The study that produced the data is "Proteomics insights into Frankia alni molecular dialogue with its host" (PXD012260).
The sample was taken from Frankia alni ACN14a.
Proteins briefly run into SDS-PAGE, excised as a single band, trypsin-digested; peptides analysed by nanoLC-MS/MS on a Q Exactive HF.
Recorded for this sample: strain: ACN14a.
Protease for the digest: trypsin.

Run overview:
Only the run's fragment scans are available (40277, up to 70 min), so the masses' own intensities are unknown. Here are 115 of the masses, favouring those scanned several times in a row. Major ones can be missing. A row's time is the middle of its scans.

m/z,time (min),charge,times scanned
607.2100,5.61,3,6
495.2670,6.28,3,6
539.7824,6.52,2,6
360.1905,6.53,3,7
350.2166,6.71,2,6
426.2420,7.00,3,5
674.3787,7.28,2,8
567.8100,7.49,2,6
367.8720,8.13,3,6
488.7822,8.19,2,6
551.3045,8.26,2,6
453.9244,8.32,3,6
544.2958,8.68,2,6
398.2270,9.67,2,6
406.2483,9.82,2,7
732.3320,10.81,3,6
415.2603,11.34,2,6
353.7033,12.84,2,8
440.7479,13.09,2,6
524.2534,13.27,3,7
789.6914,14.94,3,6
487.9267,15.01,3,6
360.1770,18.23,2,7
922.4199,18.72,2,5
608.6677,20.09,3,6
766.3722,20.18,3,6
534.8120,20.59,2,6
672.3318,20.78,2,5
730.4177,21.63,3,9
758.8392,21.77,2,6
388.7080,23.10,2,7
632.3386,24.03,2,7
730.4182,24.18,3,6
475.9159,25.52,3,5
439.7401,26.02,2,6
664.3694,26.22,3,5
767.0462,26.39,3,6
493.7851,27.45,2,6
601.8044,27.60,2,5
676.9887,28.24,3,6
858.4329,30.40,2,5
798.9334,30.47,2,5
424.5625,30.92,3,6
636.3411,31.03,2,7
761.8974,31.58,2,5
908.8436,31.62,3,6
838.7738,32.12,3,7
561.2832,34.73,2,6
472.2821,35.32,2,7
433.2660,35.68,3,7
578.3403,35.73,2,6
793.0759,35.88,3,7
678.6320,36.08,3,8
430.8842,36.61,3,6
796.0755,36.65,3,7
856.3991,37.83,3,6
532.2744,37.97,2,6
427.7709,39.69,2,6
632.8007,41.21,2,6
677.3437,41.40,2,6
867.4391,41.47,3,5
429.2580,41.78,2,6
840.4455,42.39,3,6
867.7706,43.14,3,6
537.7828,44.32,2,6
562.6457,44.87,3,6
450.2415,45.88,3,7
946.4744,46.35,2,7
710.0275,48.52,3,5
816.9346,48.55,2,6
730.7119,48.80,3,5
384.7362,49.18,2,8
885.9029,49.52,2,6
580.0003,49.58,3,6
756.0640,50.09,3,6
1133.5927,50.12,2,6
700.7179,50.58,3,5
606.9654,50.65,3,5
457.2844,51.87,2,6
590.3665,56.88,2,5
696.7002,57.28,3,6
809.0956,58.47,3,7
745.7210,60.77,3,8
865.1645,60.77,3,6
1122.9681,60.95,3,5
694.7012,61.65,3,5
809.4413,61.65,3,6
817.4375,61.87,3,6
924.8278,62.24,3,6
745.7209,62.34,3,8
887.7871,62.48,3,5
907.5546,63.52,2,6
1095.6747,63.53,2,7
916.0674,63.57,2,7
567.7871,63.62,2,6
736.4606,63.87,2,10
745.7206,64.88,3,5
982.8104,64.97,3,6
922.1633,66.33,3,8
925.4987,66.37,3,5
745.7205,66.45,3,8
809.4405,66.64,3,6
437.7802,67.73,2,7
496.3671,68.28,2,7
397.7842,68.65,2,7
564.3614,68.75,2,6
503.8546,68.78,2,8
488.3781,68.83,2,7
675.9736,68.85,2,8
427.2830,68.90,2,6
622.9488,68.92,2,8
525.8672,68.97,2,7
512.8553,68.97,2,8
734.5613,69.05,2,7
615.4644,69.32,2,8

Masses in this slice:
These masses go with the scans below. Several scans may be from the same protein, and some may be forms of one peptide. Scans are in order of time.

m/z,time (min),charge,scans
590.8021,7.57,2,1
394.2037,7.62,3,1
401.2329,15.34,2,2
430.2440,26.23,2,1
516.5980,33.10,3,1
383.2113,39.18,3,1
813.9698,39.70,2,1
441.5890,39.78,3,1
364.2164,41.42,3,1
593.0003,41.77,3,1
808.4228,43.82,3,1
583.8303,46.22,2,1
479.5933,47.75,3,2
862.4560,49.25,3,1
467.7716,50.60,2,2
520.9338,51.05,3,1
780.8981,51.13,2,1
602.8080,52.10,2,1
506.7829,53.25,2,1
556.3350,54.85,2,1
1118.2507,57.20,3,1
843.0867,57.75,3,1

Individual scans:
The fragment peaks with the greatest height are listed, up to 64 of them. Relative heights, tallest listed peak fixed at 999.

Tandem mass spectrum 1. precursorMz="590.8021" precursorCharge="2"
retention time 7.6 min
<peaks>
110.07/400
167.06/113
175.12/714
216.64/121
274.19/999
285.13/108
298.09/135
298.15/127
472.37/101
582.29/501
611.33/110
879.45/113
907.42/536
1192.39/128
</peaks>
Best match: HFREHAEVR
Assignment confidence: secure, 98%
From: Glutathionylspermidine synthase pre-ATP-grasp-like domain-containing protein (FRAAL4660, Q0RGT4)
Peaks accounted for: imm H = 110.07 | y1+ = 175.12 | y2+ = 274.19 | b2+ = 285.13 | prec-NH3++ = 582.29 | y5+ = 611.33 | y7-NH3+ = 879.45 | b7+ = 907.42

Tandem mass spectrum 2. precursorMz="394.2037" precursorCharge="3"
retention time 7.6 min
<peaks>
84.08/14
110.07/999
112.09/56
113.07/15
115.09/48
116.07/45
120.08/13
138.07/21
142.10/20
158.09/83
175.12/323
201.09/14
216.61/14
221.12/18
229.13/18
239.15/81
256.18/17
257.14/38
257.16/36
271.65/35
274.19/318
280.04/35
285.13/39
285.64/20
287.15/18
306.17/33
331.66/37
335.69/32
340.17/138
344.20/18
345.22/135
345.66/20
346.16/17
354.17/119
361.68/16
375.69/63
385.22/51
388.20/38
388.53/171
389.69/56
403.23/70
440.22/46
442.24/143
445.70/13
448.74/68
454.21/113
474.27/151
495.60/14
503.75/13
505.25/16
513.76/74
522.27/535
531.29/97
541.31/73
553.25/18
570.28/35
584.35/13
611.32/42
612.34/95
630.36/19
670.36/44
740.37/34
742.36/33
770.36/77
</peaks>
Same neutral mass as scan 1, at another charge and at about the same time. Shared peaks include that scan's b2+, y1+, y2+ and y5+.
Best match: HFREHAEVR
Assignment confidence: secure, 99%
From: Glutathionylspermidine synthase pre-ATP-grasp-like domain-containing protein (FRAAL4660, Q0RGT4)
Peaks accounted for: imm H = 110.07 | imm R-NH3 = 112.09 | imm F = 120.08 | y1-NH3+ = 158.09 | y1+ = 175.12 | int. AE = 201.09 | b3++ = 221.12 | y2-H2O+ = 256.18 | a2+ = 257.14 | y2-NH3+ = 257.16 | y2+ = 274.19 | b2+ = 285.13 | b4++ = 285.64 | y5++ = 306.17 | b5-NH3++ = 345.66 | b5++ = 354.17 | y6-H2O++ = 361.68 | y3-H2O+ = 385.22 | prec-H2O+++ = 388.20 | prec-NH3+++ = 388.53 | b6++ = 389.69 | y3+ = 403.23 | y7-NH3++ = 440.22 | b7-NH3++ = 445.70 | y7++ = 448.74 | b7++ = 454.21 | y4+ = 474.27 | b8++ = 503.75 | y8-NH3++ = 513.76 | y8++ = 522.27 | b4-NH3+ = 553.25 | b4+ = 570.28 | y5+ = 611.32 | y6+ = 740.37

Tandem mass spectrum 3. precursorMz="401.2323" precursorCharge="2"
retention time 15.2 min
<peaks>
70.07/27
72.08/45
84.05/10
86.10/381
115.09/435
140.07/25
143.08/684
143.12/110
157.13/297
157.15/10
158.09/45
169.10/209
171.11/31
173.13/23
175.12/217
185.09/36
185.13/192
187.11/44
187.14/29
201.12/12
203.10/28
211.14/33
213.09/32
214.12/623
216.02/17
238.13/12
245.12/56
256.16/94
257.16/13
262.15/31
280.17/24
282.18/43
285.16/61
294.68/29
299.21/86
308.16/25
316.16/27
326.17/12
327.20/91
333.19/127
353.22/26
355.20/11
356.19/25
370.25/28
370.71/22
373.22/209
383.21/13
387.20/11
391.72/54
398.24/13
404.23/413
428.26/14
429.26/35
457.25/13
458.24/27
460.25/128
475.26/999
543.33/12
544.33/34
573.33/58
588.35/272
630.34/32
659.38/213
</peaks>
Best match: AAALAAASR
Assignment confidence: secure, 99%
From: Glutathionylspermidine synthase pre-ATP-grasp-like domain-containing protein (FRAAL4660, Q0RGT4)
Peaks accounted for: imm L/I = 86.10 | a2+ = 115.09 | b2+ = 143.08 | int. AL-CO = 157.13 | y1-NH3+ = 158.09 | y1+ = 175.12 | int. AL = 185.13 | b3+ = 214.12 | y5++ = 238.13 | y2-NH3+ = 245.12 | int. AAL = 256.16 | y2+ = 262.15 | y6++ = 294.68 | a4+ = 299.21 | y3-NH3+ = 316.16 | b4+ = 327.20 | y3+ = 333.19 | a5+ = 370.25 | y4-NH3+ = 387.20 | b5+ = 398.24 | y4+ = 404.23 | y5-H2O+ = 457.25 | y5-NH3+ = 458.24 | y5+ = 475.26 | y6+ = 588.35 | y7+ = 659.38

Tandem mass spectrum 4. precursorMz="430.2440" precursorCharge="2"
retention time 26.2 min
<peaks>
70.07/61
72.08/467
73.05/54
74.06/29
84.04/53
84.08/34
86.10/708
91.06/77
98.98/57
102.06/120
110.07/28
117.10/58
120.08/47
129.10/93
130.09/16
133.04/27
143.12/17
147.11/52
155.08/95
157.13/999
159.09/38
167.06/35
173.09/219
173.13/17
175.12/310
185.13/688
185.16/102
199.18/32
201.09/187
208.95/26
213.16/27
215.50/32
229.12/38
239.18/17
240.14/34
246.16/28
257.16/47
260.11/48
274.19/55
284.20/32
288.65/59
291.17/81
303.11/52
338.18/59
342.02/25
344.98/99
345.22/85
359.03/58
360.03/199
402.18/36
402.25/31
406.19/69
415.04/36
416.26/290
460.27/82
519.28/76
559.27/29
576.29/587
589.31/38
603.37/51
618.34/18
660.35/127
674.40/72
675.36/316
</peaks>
Best match: ALVC(cam)AAVR
Assignment confidence: secure, 99%
From: Nudix hydrolase domain-containing protein (FRAAL6553, Q0RBK8)
Peaks accounted for: imm V = 72.08 | imm L/I = 86.10 | imm C(cam) = 133.04 | a2+ = 157.13 | y1+ = 175.12 | b2+ = 185.13 | int. LV-CO = 185.16 | int. LV = 213.16 | y2-NH3+ = 257.16 | int. VC(cam) = 260.11 | y2+ = 274.19 | b3+ = 284.20 | y5++ = 288.65 | int. C(cam)AA = 303.11 | y6++ = 338.18 | y3+ = 345.22 | y4+ = 416.26 | y5-NH3+ = 559.27 | y5+ = 576.29 | y6+ = 675.36

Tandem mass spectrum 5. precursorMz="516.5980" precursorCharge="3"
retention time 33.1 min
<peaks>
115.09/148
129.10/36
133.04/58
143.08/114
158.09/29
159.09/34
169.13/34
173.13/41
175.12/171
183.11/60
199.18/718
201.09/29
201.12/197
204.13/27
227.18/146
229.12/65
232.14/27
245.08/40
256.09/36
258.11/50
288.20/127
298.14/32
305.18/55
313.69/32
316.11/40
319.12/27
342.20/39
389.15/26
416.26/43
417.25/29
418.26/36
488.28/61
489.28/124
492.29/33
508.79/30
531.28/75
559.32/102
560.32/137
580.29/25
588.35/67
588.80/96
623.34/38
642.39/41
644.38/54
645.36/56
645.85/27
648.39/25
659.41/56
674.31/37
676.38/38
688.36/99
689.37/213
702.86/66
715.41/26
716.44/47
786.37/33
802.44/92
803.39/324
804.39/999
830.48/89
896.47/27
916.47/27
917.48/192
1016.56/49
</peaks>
Best match: AADLC(cam)WNKVNTVR with an M+1 precursor
Assignment confidence: secure, 99%
From: Glutathionylspermidine synthase pre-ATP-grasp-like domain-containing protein (FRAAL4660, Q0RGT4)
Peaks accounted for: a2+ = 115.09 | imm C(cam) = 133.04 | b2+ = 143.08 | y1-NH3+ = 158.09 | imm W = 159.09 | y1+ = 175.12 | b3+ = 258.11 | y4+ = 489.28 | y8++ = 508.79 | y9-NH3++ = 580.29 | y5+ = 588.35 | y9++ = 588.80 | y11++ = 702.86 | y6+ = 716.44 | y7+ = 830.48 | y8+ = 1016.56

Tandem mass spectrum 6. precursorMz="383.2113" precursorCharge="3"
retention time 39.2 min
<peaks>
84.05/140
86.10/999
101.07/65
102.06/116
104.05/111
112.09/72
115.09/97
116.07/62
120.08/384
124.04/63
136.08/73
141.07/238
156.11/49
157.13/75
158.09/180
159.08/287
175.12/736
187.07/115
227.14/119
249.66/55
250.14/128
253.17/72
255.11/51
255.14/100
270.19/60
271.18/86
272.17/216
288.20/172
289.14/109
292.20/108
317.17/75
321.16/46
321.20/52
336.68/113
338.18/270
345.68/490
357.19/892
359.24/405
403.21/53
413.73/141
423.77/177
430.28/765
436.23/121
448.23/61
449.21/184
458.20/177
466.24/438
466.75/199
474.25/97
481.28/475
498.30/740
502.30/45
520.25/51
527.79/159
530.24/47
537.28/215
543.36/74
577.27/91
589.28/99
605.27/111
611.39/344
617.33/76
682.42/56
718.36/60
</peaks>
Best match: GEDRFLAALR
Assignment confidence: secure, 99%
From: Glutathionylspermidine synthase pre-ATP-grasp-like domain-containing protein (FRAAL4660, Q0RGT4)
Peaks accounted for: imm E-H2O = 84.05 | imm L/I = 86.10 | imm E = 102.06 | imm R-NH3 = 112.09 | imm F = 120.08 | y1-NH3+ = 158.09 | a2+ = 159.08 | y1+ = 175.12 | b2+ = 187.07 | y2-NH3+ = 271.18 | y2+ = 288.20 | y3+ = 359.24 | y7++ = 423.77 | y4+ = 430.28 | b4+ = 458.20 | y8++ = 481.28 | y5+ = 543.36 | a5+ = 577.27 | b5+ = 605.27 | b6+ = 718.36
Further peaks fit a co-eluting peptide: LRLDLAQYR (3+), giving b2+ = 270.19 | y2+ = 338.18 | y3+ = 466.24 | b4+ = 498.30 | y4+ = 537.28 | b5+ = 611.39 | b6+ = 682.42

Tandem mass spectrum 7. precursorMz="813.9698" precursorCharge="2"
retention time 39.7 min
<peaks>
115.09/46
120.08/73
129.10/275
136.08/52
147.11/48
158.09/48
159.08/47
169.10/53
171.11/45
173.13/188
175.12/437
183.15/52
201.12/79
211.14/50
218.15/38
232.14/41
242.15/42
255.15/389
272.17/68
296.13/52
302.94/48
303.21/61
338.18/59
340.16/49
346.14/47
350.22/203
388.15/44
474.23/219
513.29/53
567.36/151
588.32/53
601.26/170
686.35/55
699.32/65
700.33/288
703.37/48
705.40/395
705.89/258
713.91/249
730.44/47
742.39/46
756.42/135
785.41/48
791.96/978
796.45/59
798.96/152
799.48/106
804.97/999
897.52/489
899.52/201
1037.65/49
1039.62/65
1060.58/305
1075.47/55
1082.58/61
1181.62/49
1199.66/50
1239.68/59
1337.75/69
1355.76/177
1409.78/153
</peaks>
Best match: VTPLRYPVLTAGSPR
Assignment confidence: probable, 90%
From: Glutathionylspermidine synthase pre-ATP-grasp-like domain-containing protein (FRAAL4660, Q0RGT4)
Peaks accounted for: imm Y = 136.08 | y1-NH3+ = 158.09 | a2+ = 173.13 | y1+ = 175.12 | int. PL-CO = 183.15 | b2+ = 201.12 | int. PL = 211.14 | y2-NH3+ = 255.15 | y2+ = 272.17 | b5+ = 567.36 | y6+ = 588.32 | y13-NH3++ = 705.40 | y13++ = 713.91 | b6+ = 730.44 | prec-H2O++ = 804.97 | y9+ = 897.52 | b9+ = 1039.62 | y10+ = 1060.58 | y11-NH3+ = 1199.66 | b13-H2O+ = 1337.75 | b13+ = 1355.76 | y13-NH3+ = 1409.78

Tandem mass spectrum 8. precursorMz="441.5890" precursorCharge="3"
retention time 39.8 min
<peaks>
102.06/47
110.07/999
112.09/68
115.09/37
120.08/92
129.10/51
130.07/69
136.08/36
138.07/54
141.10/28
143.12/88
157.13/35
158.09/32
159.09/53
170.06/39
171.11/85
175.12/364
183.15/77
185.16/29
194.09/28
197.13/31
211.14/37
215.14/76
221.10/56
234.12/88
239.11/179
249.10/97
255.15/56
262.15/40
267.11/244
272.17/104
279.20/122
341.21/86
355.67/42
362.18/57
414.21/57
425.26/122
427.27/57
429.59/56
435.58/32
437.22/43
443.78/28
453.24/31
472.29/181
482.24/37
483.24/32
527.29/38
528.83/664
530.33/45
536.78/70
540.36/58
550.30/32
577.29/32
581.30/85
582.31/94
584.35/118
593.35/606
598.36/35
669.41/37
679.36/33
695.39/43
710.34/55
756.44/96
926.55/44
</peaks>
Best match: HELGLSELLRR
Assignment confidence: secure, 99%
From: Nudix hydrolase domain-containing protein (FRAAL6553, Q0RBK8)
Peaks accounted for: imm E = 102.06 | imm H = 110.07 | imm R-NH3 = 112.09 | int. LG-CO = 143.12 | y1-NH3+ = 158.09 | int. LG = 171.11 | y1+ = 175.12 | a2+ = 239.11 | b2-H2O+ = 249.10 | b2+ = 267.11 | y4++ = 279.20 | b3-H2O+ = 362.18 | y3-NH3+ = 427.27 | prec-H2O+++ = 435.58 | b4+ = 437.22 | y7++ = 443.78 | y8++ = 472.29 | y9++ = 528.83 | y4-NH3+ = 540.36 | b5+ = 550.30 | y10-H2O++ = 584.35 | y10++ = 593.35 | y5-NH3+ = 669.41 | y6-NH3+ = 756.44 | y8-NH3+ = 926.55

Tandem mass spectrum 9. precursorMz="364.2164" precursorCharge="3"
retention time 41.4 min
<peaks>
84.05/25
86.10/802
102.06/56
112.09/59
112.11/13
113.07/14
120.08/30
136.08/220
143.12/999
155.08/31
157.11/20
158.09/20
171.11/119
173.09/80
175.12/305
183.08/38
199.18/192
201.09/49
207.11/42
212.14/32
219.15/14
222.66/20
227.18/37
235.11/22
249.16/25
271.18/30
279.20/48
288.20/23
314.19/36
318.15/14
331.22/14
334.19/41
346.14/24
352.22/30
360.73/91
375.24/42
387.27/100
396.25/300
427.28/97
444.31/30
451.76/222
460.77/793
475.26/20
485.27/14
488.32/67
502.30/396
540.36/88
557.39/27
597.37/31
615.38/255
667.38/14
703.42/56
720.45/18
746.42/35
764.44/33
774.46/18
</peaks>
Best match: GIEAYLLRR
Assignment confidence: secure, 99%
From: Nudix hydrolase domain-containing protein (FRAAL6553, Q0RBK8)
Peaks accounted for: imm E-H2O = 84.05 | imm L/I = 86.10 | imm E = 102.06 | imm R-NH3 = 112.09 | imm Y = 136.08 | a2+ = 143.12 | y1-H2O+ = 157.11 | y1-NH3+ = 158.09 | b2+ = 171.11 | int. EA-CO = 173.09 | y1+ = 175.12 | int. EA-H2O = 183.08 | int. LL-CO = 199.18 | int. EA = 201.09 | int. AY-CO = 207.11 | y3++ = 222.66 | int. LL = 227.18 | int. AY = 235.11 | y4++ = 279.20 | y2-NH3+ = 314.19 | y2+ = 331.22 | y5-NH3++ = 352.22 | y5++ = 360.73 | y6++ = 396.25 | y3-NH3+ = 427.28 | y3+ = 444.31 | y7-H2O++ = 451.76 | y7++ = 460.77 | y4-NH3+ = 540.36 | y4+ = 557.39 | y5-NH3+ = 703.42 | y5+ = 720.45 | y6-NH3+ = 774.46

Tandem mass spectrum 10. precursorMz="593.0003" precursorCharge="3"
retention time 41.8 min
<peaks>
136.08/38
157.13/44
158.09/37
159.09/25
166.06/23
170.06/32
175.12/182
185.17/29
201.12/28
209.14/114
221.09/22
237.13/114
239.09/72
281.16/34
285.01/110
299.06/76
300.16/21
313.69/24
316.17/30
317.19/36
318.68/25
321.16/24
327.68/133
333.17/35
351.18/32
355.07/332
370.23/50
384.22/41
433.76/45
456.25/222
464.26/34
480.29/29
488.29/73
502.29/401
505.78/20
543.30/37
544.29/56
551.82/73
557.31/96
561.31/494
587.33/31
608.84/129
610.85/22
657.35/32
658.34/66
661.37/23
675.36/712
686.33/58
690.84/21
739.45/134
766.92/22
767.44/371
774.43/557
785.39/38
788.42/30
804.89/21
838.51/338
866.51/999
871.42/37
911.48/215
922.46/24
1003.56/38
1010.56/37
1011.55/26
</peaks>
Best match: ALRDTPLVHVNPFAAR
Assignment confidence: secure, 99%
From: Glutathionylspermidine synthase pre-ATP-grasp-like domain-containing protein (FRAAL4660, Q0RGT4)
Peaks accounted for: a2+ = 157.13 | y1-NH3+ = 158.09 | y1+ = 175.12 | int. VH-CO = 209.14 | int. VH = 237.13 | y5++ = 281.16 | y3-NH3+ = 300.16 | int. PFA = 316.17 | y3+ = 317.19 | b6-H2O++ = 318.68 | b6++ = 327.68 | int. HVN = 351.18 | b7++ = 384.22 | b8++ = 433.76 | y4+ = 464.26 | b9++ = 502.29 | y9++ = 505.78 | b10-NH3++ = 543.30 | y5-NH3+ = 544.29 | b10++ = 551.82 | b5+ = 557.31 | y5+ = 561.31 | prec-NH3+++ = 587.33 | b11++ = 608.84 | y11++ = 610.85 | y12++ = 661.37 | y6+ = 675.36 | a7+ = 739.45 | b7+ = 767.44 | y7+ = 774.43 | y14-NH3++ = 788.42 | a8+ = 838.51 | b8+ = 866.51 | y8+ = 911.48 | b9+ = 1003.56 | y9+ = 1010.56

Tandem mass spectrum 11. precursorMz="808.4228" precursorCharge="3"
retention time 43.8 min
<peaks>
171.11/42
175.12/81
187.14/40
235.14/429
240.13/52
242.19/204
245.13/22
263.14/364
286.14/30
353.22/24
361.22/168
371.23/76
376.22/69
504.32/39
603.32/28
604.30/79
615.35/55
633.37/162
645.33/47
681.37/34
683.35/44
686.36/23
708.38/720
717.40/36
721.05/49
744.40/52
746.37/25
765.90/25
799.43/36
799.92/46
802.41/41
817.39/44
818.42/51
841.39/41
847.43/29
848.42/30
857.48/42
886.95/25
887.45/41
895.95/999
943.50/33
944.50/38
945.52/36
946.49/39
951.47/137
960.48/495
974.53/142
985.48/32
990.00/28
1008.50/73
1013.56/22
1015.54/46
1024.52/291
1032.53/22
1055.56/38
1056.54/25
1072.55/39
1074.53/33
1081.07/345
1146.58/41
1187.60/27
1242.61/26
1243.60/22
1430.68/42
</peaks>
Best match: YVLKEPYDIRGDGVTIGADVSR
Assignment confidence: secure, 99%
From: Glutathionylspermidine synthase pre-ATP-grasp-like domain-containing protein (FRAAL4660, Q0RGT4)
Peaks accounted for: int. IG = 171.11 | y1+ = 175.12 | a2+ = 235.14 | int. LK = 242.19 | b2-H2O+ = 245.13 | b2+ = 263.14 | int. ADV = 286.14 | int. LKE-H2O = 353.22 | y3+ = 361.22 | int. LKE = 371.23 | b3+ = 376.22 | b4+ = 504.32 | y6+ = 604.30 | b5-H2O+ = 615.35 | b5+ = 633.37 | y19+++ = 683.35 | y14++ = 708.38 | y7+ = 717.40 | y20+++ = 721.05 | y15++ = 765.90 | prec-H2O+++ = 802.41 | y8+ = 818.42 | y16++ = 847.43 | y17-H2O++ = 886.95 | y17-NH3++ = 887.45 | y17++ = 895.95 | y18-H2O++ = 951.47 | y18++ = 960.48 | y10+ = 974.53 | b8+ = 1008.50 | y19++ = 1024.52 | b20-H2O++ = 1072.55 | y20++ = 1081.07 | y12+ = 1146.58

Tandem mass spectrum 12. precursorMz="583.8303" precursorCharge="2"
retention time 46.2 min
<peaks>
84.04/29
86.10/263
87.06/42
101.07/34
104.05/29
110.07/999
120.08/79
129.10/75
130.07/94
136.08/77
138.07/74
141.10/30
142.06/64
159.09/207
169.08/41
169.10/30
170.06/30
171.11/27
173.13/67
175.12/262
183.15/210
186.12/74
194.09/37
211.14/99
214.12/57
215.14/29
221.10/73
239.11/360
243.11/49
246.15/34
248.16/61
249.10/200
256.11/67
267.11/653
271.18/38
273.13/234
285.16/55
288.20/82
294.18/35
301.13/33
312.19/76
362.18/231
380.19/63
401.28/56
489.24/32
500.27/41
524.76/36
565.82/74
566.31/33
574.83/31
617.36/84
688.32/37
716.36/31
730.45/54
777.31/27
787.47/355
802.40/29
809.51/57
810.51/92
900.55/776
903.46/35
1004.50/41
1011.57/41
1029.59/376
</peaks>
Best match: HELGLSELLR
Assignment confidence: secure, 99%
From: Nudix hydrolase domain-containing protein (FRAAL6553, Q0RBK8)
Peaks accounted for: imm E-H2O = 84.04 | imm L/I = 86.10 | imm H = 110.07 | int. LG = 171.11 | y1+ = 175.12 | a2+ = 239.11 | b2-H2O+ = 249.10 | b2+ = 267.11 | y2-NH3+ = 271.18 | y2+ = 288.20 | b3-H2O+ = 362.18 | b3+ = 380.19 | y3+ = 401.28 | prec-H2O++ = 574.83 | y5+ = 617.36 | y6+ = 730.45 | y7+ = 787.47 | y8+ = 900.55 | y9+ = 1029.59

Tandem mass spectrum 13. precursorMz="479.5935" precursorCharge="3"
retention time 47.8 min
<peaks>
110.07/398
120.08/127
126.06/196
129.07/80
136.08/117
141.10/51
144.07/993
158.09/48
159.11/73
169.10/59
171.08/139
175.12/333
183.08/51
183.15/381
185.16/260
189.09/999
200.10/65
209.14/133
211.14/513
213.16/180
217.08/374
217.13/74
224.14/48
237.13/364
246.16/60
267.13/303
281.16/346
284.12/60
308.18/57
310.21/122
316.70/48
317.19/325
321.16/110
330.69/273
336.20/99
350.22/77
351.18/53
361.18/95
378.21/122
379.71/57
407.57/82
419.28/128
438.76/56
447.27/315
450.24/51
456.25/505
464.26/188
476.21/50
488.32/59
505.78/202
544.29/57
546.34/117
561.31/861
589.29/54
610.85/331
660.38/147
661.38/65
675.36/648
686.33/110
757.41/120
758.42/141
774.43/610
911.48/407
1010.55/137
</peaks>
Compared with scan 10, the neutral mass is about 340.22 Da lighter. Shared peaks include that scan's y5++, y6+, y7+, y8+, y9+, y9++, y11++ and y12++. Moved by the same mass: scan 10's b5+ to 217.08 (b2+ here).
Best match: DTPLVHVNPFAAR
Assignment confidence: secure, 99%
From: Glutathionylspermidine synthase pre-ATP-grasp-like domain-containing protein (FRAAL4660, Q0RGT4)
Peaks accounted for: imm H = 110.07 | imm F = 120.08 | y1-NH3+ = 158.09 | y1+ = 175.12 | int. PL-CO = 183.15 | int. LV-CO = 185.16 | a2+ = 189.09 | int. VH-CO = 209.14 | int. PL = 211.14 | int. LV = 213.16 | b2+ = 217.08 | int. VH = 237.13 | y2+ = 246.16 | y5++ = 281.16 | int. PLV = 310.21 | y3+ = 317.19 | int. VHV = 336.20 | int. LVH = 350.22 | int. HVN = 351.18 | y11+++ = 407.57 | int. PLVH = 447.27 | int. VHVN = 450.24 | y8++ = 456.25 | y4+ = 464.26 | y9++ = 505.78 | y5-NH3+ = 544.29 | int. PLVHV = 546.34 | y5+ = 561.31 | y11++ = 610.85 | int. PLVHVN = 660.38 | y12++ = 661.38 | y6+ = 675.36 | y7+ = 774.43 | y8+ = 911.48 | y9+ = 1010.55

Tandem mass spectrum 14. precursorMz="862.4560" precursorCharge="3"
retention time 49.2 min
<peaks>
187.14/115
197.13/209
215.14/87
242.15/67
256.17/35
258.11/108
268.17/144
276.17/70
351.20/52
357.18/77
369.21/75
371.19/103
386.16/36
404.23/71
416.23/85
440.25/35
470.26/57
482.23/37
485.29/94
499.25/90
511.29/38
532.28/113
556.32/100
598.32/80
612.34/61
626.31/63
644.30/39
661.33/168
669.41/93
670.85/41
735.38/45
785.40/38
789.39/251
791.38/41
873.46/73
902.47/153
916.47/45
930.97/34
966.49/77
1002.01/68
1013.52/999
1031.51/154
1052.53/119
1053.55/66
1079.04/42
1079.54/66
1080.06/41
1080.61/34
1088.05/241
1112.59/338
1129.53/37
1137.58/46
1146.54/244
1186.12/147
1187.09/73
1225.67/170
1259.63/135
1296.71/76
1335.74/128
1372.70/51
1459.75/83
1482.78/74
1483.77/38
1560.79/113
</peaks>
Best match: ITPVATAADGKTSLLDELQEQQTR
Assignment confidence: secure, 99%
From: Glutathionylspermidine synthase pre-ATP-grasp-like domain-containing protein (FRAAL4660, Q0RGT4)
Peaks accounted for: a2+ = 187.14 | b2-H2O+ = 197.13 | b2+ = 215.14 | int. LQ = 242.15 | int. QE = 258.11 | int. PVA = 268.17 | y2+ = 276.17 | int. TPVA = 369.21 | int. ELQ = 371.19 | y3+ = 404.23 | int. PVATA = 440.25 | int. LQEQ = 499.25 | int. PVATAA = 511.29 | y4+ = 532.28 | b13-H2O++ = 598.32 | y5-NH3+ = 644.30 | y5+ = 661.33 | y6+ = 789.39 | y15++ = 873.46 | y7+ = 902.47 | y16++ = 930.97 | y17++ = 966.49 | y18++ = 1002.01 | y8+ = 1031.51 | y19++ = 1052.53 | y20-H2O++ = 1079.04 | y20-NH3++ = 1079.54 | y20++ = 1088.05 | y21++ = 1137.58 | y9+ = 1146.54 | y22++ = 1186.12 | y10+ = 1259.63 | y11+ = 1372.70 | y12+ = 1459.75 | y13+ = 1560.79

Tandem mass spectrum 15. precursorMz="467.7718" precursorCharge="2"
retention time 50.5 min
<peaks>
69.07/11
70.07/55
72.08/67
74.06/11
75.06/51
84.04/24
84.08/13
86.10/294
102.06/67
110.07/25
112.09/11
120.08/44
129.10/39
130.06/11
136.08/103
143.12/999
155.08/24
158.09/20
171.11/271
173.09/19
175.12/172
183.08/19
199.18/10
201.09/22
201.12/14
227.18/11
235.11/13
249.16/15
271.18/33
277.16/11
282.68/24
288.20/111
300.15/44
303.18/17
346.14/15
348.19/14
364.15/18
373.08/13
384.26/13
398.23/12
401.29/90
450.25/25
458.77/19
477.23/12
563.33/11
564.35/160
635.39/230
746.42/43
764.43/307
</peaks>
Against scan 9, the neutral mass is about 156.10 Da lighter. The peaks in common include that scan's b2+ and y1+. Shifted by that mass, divided by the ion's charge: scan 9's y3+ to 288.20 (y2+ here), y4+ to 401.29 (y3+ here), y5+ to 564.35 (y4+ here), y5++ to 282.68 (y4++ here).
Best match: GIEAYLLR
Assignment confidence: secure, 99%
From: Nudix hydrolase domain-containing protein (FRAAL6553, Q0RBK8)
Peaks accounted for: imm E-H2O = 84.04 | imm L/I = 86.10 | imm E = 102.06 | imm R-NH3 = 112.09 | imm Y = 136.08 | a2+ = 143.12 | y1-NH3+ = 158.09 | b2+ = 171.11 | int. EA-CO = 173.09 | y1+ = 175.12 | int. EA-H2O = 183.08 | int. LL-CO = 199.18 | int. EA = 201.09 | int. LL = 227.18 | int. AY = 235.11 | int. YL-CO = 249.16 | y2-NH3+ = 271.18 | int. YL = 277.16 | y4++ = 282.68 | y2+ = 288.20 | b3+ = 300.15 | int. EAY-H2O = 346.14 | int. AYL = 348.19 | int. EAY = 364.15 | y3-NH3+ = 384.26 | y3+ = 401.29 | prec-H2O++ = 458.77 | int. IEAY = 477.23 | y4+ = 564.35 | y5+ = 635.39 | y6-H2O+ = 746.42 | y6+ = 764.43

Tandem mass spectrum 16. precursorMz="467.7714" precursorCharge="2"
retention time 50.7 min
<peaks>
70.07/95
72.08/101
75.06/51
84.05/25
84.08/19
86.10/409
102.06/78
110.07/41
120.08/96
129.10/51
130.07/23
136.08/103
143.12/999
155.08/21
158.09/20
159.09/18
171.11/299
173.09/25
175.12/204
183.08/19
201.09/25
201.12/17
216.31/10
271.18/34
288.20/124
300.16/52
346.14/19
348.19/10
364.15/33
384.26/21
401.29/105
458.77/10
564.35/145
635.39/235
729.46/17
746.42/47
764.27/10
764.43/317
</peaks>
Same precursor as scan 15 and at about the same time. The peaks in common include that scan's b2+, b3+, y1+, y2+, y3+, y4+, y5+ and y6+.
Best match: GIEAYLLR
Assignment confidence: secure, 99%
From: Nudix hydrolase domain-containing protein (FRAAL6553, Q0RBK8)
Peaks accounted for: imm E-H2O = 84.05 | imm L/I = 86.10 | imm E = 102.06 | imm Y = 136.08 | a2+ = 143.12 | y1-NH3+ = 158.09 | b2+ = 171.11 | int. EA-CO = 173.09 | y1+ = 175.12 | int. EA-H2O = 183.08 | int. EA = 201.09 | y2-NH3+ = 271.18 | y2+ = 288.20 | b3+ = 300.16 | int. EAY-H2O = 346.14 | int. AYL = 348.19 | int. EAY = 364.15 | y3-NH3+ = 384.26 | y3+ = 401.29 | prec-H2O++ = 458.77 | y4+ = 564.35 | y5+ = 635.39 | y6-H2O+ = 746.42 | y6+ = 764.43

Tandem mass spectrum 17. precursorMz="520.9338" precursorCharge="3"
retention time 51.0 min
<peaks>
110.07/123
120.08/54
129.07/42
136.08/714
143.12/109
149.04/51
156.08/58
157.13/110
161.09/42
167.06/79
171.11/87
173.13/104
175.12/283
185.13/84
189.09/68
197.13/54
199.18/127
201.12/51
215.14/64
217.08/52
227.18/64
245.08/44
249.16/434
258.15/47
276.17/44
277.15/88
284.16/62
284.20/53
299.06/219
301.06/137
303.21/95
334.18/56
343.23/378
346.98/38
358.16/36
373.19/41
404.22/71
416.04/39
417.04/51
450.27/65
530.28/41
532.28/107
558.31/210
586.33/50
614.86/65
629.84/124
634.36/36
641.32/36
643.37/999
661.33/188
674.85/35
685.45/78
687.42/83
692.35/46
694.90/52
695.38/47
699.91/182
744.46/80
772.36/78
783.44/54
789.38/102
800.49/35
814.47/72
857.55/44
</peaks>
Relative to scan 14, this peptide measures about 1024.57 Da lighter. Recurring here: scan 14's y2+, y3+, y4+, y5+ and y6+.
Best match: TSLLDELQEQQTR
Assignment confidence: secure, 99%
From: Glutathionylspermidine synthase pre-ATP-grasp-like domain-containing protein (FRAAL4660, Q0RGT4)
Peaks accounted for: a2+ = 161.09 | y1+ = 175.12 | b2+ = 189.09 | y2+ = 276.17 | b3-H2O+ = 284.16 | y3+ = 404.22 | b5+ = 530.28 | y4+ = 532.28 | b6-H2O+ = 641.32 | y5+ = 661.33 | y6-NH3+ = 772.36 | y6+ = 789.38

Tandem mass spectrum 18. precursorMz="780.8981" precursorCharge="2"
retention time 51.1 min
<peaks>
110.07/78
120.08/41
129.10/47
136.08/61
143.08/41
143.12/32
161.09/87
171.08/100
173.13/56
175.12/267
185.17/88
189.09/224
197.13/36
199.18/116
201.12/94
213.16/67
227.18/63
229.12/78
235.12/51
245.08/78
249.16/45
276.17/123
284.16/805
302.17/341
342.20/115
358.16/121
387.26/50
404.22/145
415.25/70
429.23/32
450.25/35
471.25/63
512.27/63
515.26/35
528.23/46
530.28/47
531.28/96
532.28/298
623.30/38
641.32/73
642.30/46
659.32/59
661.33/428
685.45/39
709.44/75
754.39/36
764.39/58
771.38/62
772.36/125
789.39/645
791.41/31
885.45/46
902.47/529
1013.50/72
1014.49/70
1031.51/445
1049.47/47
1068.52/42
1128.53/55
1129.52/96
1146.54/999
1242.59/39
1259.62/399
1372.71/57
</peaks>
The same neutral mass as scan 17, in a different charge state and at about the same time. The peaks in common include scan 17's b2+, b5+, y1+, y2+, y3+, y4+, y5+ and y6+.
Best match: TSLLDELQEQQTR
Assignment confidence: secure, 99%
From: Glutathionylspermidine synthase pre-ATP-grasp-like domain-containing protein (FRAAL4660, Q0RGT4)
Peaks accounted for: a2+ = 161.09 | b2-H2O+ = 171.08 | int. SL-CO = 173.13 | y1+ = 175.12 | b2+ = 189.09 | int. LL-CO = 199.18 | int. SL = 201.12 | int. LL = 227.18 | int. LD = 229.12 | int. DE = 245.08 | y2+ = 276.17 | b3-H2O+ = 284.16 | b3+ = 302.17 | int. LLD = 342.20 | int. LDE = 358.16 | a4+ = 387.26 | y3+ = 404.22 | b4+ = 415.25 | int. SLLD = 429.23 | int. LLDE = 471.25 | b5-H2O+ = 512.27 | b5+ = 530.28 | y4+ = 532.28 | b6-H2O+ = 641.32 | b6+ = 659.32 | y5+ = 661.33 | y6-H2O+ = 771.38 | y6-NH3+ = 772.36 | y6+ = 789.39 | y7-NH3+ = 885.45 | y7+ = 902.47 | y8-H2O+ = 1013.50 | y8-NH3+ = 1014.49 | y8+ = 1031.51 | y9-H2O+ = 1128.53 | y9-NH3+ = 1129.52 | y9+ = 1146.54 | y10-NH3+ = 1242.59 | y10+ = 1259.62 | y11+ = 1372.71

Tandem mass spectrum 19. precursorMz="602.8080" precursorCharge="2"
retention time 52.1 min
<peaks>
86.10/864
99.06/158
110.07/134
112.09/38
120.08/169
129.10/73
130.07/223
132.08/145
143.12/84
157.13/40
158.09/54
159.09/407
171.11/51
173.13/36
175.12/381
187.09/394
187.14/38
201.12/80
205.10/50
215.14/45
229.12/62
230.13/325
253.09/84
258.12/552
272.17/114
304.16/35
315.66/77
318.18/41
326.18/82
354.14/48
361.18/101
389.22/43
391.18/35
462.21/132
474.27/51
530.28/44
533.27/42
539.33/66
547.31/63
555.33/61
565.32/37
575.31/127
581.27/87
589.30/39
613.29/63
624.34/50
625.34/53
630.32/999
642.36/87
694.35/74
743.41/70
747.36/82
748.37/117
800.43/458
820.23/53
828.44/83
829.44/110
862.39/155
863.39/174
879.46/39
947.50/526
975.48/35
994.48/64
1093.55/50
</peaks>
Best match: AWFGLPASAER
Assignment confidence: secure, 99%
From: Glutathionylspermidine synthase pre-ATP-grasp-like domain-containing protein (FRAAL4660, Q0RGT4)
Peaks accounted for: imm L/I = 86.10 | imm R-NH3 = 112.09 | imm F = 120.08 | int. GL-CO = 143.12 | y1-NH3+ = 158.09 | imm W = 159.09 | int. GL = 171.11 | y1+ = 175.12 | int. FG = 205.10 | a2+ = 230.13 | b2+ = 258.12 | y2+ = 304.16 | y6++ = 315.66 | int. FGL = 318.18 | int. WFG = 391.18 | b4+ = 462.21 | y5+ = 533.27 | y6+ = 630.32 | y7+ = 743.41 | y8+ = 800.43 | y9+ = 947.50
Further peaks fit a co-eluting peptide: GREVLSWLDGDTIGER (3+), giving y3+ = 361.18 | y4+ = 474.27 | b5+ = 555.33 | y5+ = 575.31 | b6+ = 642.36 | y7+ = 747.36 | b7+ = 828.44 | y8+ = 862.39

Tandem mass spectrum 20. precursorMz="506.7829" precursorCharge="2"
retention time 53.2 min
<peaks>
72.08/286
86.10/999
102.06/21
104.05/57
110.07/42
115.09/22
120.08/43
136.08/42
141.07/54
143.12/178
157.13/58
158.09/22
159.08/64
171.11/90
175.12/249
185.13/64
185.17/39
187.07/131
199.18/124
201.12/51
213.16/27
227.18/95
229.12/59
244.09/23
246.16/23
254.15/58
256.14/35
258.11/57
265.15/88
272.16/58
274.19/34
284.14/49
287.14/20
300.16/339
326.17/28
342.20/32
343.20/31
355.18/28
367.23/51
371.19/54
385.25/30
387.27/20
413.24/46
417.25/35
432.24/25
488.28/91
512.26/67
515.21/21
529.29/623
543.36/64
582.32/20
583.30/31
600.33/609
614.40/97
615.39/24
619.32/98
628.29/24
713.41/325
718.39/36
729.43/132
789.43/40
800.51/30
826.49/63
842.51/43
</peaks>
Best match: ADLLAPWAR
Assignment confidence: secure, 99%
From: Nudix hydrolase domain-containing protein (FRAAL6553, Q0RBK8)
Peaks accounted for: imm L/I = 86.10 | int. LA-CO = 157.13 | y1-NH3+ = 158.09 | a2+ = 159.08 | y1+ = 175.12 | int. LA = 185.13 | b2+ = 187.07 | int. LL-CO = 199.18 | int. DL-CO = 201.12 | int. LL = 227.18 | int. DL = 229.12 | y2+ = 246.16 | int. PW-CO = 256.14 | y4++ = 265.15 | a3+ = 272.16 | int. PW = 284.14 | b3+ = 300.16 | int. DLL = 342.20 | int. APW = 355.18 | a4+ = 385.25 | b4+ = 413.24 | y3+ = 432.24 | y4-NH3+ = 512.26 | y4+ = 529.29 | y5-NH3+ = 583.30 | y5+ = 600.33 | y6+ = 713.41 | y7+ = 826.49

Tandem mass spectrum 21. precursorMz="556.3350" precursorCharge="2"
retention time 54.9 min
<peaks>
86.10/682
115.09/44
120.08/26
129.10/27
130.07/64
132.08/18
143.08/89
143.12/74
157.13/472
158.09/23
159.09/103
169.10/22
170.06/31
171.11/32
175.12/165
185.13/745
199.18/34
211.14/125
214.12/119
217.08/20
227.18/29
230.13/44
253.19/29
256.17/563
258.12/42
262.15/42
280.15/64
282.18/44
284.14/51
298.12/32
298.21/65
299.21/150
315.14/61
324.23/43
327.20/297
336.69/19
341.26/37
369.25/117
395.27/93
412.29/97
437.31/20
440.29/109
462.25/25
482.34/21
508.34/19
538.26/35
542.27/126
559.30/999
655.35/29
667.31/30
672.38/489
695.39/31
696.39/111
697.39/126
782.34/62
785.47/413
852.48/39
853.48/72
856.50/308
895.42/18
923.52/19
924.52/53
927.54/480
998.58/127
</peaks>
Best match: LAAALLPWTR
Assignment confidence: secure, 99%
From: Glutathionylspermidine synthase pre-ATP-grasp-like domain-containing protein (FRAAL4660, Q0RGT4)
Peaks accounted for: imm L/I = 86.10 | int. AA-CO = 115.09 | int. AA = 143.08 | a2+ = 157.13 | y1-NH3+ = 158.09 | imm W = 159.09 | y1+ = 175.12 | b2+ = 185.13 | int. LL-CO = 199.18 | int. LP = 211.14 | int. AAA = 214.12 | int. LL = 227.18 | b3+ = 256.17 | int. PW = 284.14 | int. ALL = 298.21 | a4+ = 299.21 | int. LLP = 324.23 | b4+ = 327.20 | y5++ = 336.69 | int. AALL = 369.25 | int. ALLP = 395.27 | a5+ = 412.29 | b5+ = 440.29 | y3+ = 462.25 | y4-NH3+ = 542.27 | y4+ = 559.30 | y5-NH3+ = 655.35 | y5+ = 672.38 | y6+ = 785.47 | y7+ = 856.50 | y8+ = 927.54 | y9+ = 998.58

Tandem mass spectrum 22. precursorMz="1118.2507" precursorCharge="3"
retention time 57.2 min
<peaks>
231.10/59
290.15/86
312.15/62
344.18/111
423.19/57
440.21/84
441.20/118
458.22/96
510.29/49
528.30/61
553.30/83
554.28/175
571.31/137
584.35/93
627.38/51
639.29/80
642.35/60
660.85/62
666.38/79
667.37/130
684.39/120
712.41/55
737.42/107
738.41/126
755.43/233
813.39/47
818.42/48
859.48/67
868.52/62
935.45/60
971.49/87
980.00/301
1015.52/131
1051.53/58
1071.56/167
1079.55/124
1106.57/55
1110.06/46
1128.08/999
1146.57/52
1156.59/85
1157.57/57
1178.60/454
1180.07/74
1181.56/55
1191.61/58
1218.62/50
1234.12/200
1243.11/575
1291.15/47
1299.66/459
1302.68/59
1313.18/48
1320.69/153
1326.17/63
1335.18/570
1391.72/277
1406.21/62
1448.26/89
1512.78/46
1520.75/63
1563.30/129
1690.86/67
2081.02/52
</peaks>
Best match: QVTELLAIETPGAAPPELSDLTYLPTRGEDR
Assignment confidence: secure, 99%
From: Glutathionylspermidine synthase pre-ATP-grasp-like domain-containing protein (FRAAL4660, Q0RGT4)
Peaks accounted for: int. TE = 231.10 | y2+ = 290.15 | b3-NH3+ = 312.15 | int. TEL = 344.18 | b4-H2O+ = 440.21 | b4-NH3+ = 441.20 | b4+ = 458.22 | b5-H2O+ = 553.30 | b5-NH3+ = 554.28 | b5+ = 571.31 | y11++ = 660.85 | b6-H2O+ = 666.38 | b6-NH3+ = 667.37 | b6+ = 684.39 | b7-H2O+ = 737.42 | b7-NH3+ = 738.41 | b7+ = 755.43 | y7-NH3+ = 813.39 | y14++ = 818.42 | b8+ = 868.52 | y17-NH3++ = 971.49 | y17++ = 980.00 | y18++ = 1015.52 | y20++ = 1079.55 | y9+ = 1106.57 | y21++ = 1128.08 | y22++ = 1178.60 | y23-H2O++ = 1234.12 | y23++ = 1243.11 | y24-NH3++ = 1291.15 | y24++ = 1299.66 | y11-H2O+ = 1302.68 | y11+ = 1320.69 | y25-H2O++ = 1326.17 | y25++ = 1335.18 | y26++ = 1391.72 | y27++ = 1448.26 | y28++ = 1512.78 | y29++ = 1563.30

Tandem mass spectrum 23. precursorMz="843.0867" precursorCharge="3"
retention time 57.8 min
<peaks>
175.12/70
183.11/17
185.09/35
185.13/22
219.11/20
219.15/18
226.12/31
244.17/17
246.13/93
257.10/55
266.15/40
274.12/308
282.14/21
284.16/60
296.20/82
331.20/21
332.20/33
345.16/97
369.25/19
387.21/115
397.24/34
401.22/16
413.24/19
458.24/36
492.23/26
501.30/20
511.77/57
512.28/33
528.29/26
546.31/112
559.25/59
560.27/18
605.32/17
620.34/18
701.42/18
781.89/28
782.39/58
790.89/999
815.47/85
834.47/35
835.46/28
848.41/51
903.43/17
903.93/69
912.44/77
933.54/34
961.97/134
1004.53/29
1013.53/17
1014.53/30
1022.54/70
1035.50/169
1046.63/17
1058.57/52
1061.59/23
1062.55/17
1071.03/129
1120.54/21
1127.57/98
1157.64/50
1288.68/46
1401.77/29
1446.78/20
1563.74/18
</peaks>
Best match: LC(cam)LAFVQDPQFADLFTDSQRR
Assignment confidence: secure, 99%
From: Glutathionylspermidine synthase pre-ATP-grasp-like domain-containing protein (FRAAL4660, Q0RGT4)
Peaks accounted for: y1+ = 175.12 | int. LA = 185.13 | int. AF = 219.11 | int. PQ = 226.12 | a2+ = 246.13 | b2+ = 274.12 | int. LAF = 332.20 | int. C(cam)LA = 345.16 | b3+ = 387.21 | b4+ = 458.24 | int. C(cam)LAF = 492.23 | y8++ = 511.77 | y4+ = 546.31 | int. PQFAD = 559.25 | b5+ = 605.32 | y13-H2O++ = 781.89 | y13-NH3++ = 782.39 | y13++ = 790.89 | y14++ = 848.41 | y15-H2O++ = 903.43 | y15-NH3++ = 903.93 | y15++ = 912.44 | y16++ = 961.97 | y8-H2O+ = 1004.53 | y8+ = 1022.54 | y17++ = 1035.50 | y18++ = 1071.03 | y9-NH3+ = 1120.54 | y19++ = 1127.57 | y13-NH3+ = 1563.74

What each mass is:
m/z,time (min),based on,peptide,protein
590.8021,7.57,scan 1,HFREHAEVR,Glutathionylspermidine synthase pre-ATP-grasp-like domain-containing protein (Q0RGT4)
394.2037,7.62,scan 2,HFREHAEVR,Glutathionylspermidine synthase pre-ATP-grasp-like domain-containing protein (Q0RGT4)
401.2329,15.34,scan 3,AAALAAASR,Glutathionylspermidine synthase pre-ATP-grasp-like domain-containing protein (Q0RGT4)
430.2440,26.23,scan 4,ALVC(cam)AAVR,Nudix hydrolase domain-containing protein (Q0RBK8)
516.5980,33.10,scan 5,AADLC(cam)WNKVNTVR with an M+1 precursor,Glutathionylspermidine synthase pre-ATP-grasp-like domain-containing protein (Q0RGT4)
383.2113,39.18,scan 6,GEDRFLAALR,Glutathionylspermidine synthase pre-ATP-grasp-like domain-containing protein (Q0RGT4)
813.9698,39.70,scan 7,VTPLRYPVLTAGSPR,Glutathionylspermidine synthase pre-ATP-grasp-like domain-containing protein (Q0RGT4)
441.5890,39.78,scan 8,HELGLSELLRR,Nudix hydrolase domain-containing protein (Q0RBK8)
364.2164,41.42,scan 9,GIEAYLLRR,Nudix hydrolase domain-containing protein (Q0RBK8)
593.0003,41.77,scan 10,ALRDTPLVHVNPFAAR,Glutathionylspermidine synthase pre-ATP-grasp-like domain-containing protein (Q0RGT4)
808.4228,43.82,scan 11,YVLKEPYDIRGDGVTIGADVSR,Glutathionylspermidine synthase pre-ATP-grasp-like domain-containing protein (Q0RGT4)
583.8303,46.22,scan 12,HELGLSELLR,Nudix hydrolase domain-containing protein (Q0RBK8)
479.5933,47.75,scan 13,DTPLVHVNPFAAR,Glutathionylspermidine synthase pre-ATP-grasp-like domain-containing protein (Q0RGT4)
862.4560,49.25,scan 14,ITPVATAADGKTSLLDELQEQQTR,Glutathionylspermidine synthase pre-ATP-grasp-like domain-containing protein (Q0RGT4)
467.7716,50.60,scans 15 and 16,GIEAYLLR,Nudix hydrolase domain-containing protein (Q0RBK8)
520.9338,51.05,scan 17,TSLLDELQEQQTR,Glutathionylspermidine synthase pre-ATP-grasp-like domain-containing protein (Q0RGT4)
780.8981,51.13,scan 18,TSLLDELQEQQTR,Glutathionylspermidine synthase pre-ATP-grasp-like domain-containing protein (Q0RGT4)
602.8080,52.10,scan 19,AWFGLPASAER,Glutathionylspermidine synthase pre-ATP-grasp-like domain-containing protein (Q0RGT4)
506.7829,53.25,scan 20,ADLLAPWAR,Nudix hydrolase domain-containing protein (Q0RBK8)
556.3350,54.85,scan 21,LAAALLPWTR,Glutathionylspermidine synthase pre-ATP-grasp-like domain-containing protein (Q0RGT4)
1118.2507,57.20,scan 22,QVTELLAIETPGAAPPELSDLTYLPTRGEDR,Glutathionylspermidine synthase pre-ATP-grasp-like domain-containing protein (Q0RGT4)
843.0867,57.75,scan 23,LC(cam)LAFVQDPQFADLFTDSQRR,Glutathionylspermidine synthase pre-ATP-grasp-like domain-containing protein (Q0RGT4)

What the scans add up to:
- Scans 1, 2, 3, 5, 6, 7, 10, 11, 13, 14, 17, 18, 19, 21, 22 and 23: 14 peptides of Glutathionylspermidine synthase pre-ATP-grasp-like domain-containing protein (FRAAL4660, Q0RGT4). These scans cover residues 66-85, 138-183, 242-254, 271-286, 293-323, 325-370 and 391-405 of its 454 residues.
- Scans 4, 8, 9, 12, 15, 16 and 20: 6 peptides of Nudix hydrolase domain-containing protein (FRAAL6553, Q0RBK8). These scans cover residues 18-26, 76-83, 133-143 and 150-158 of its 294 residues.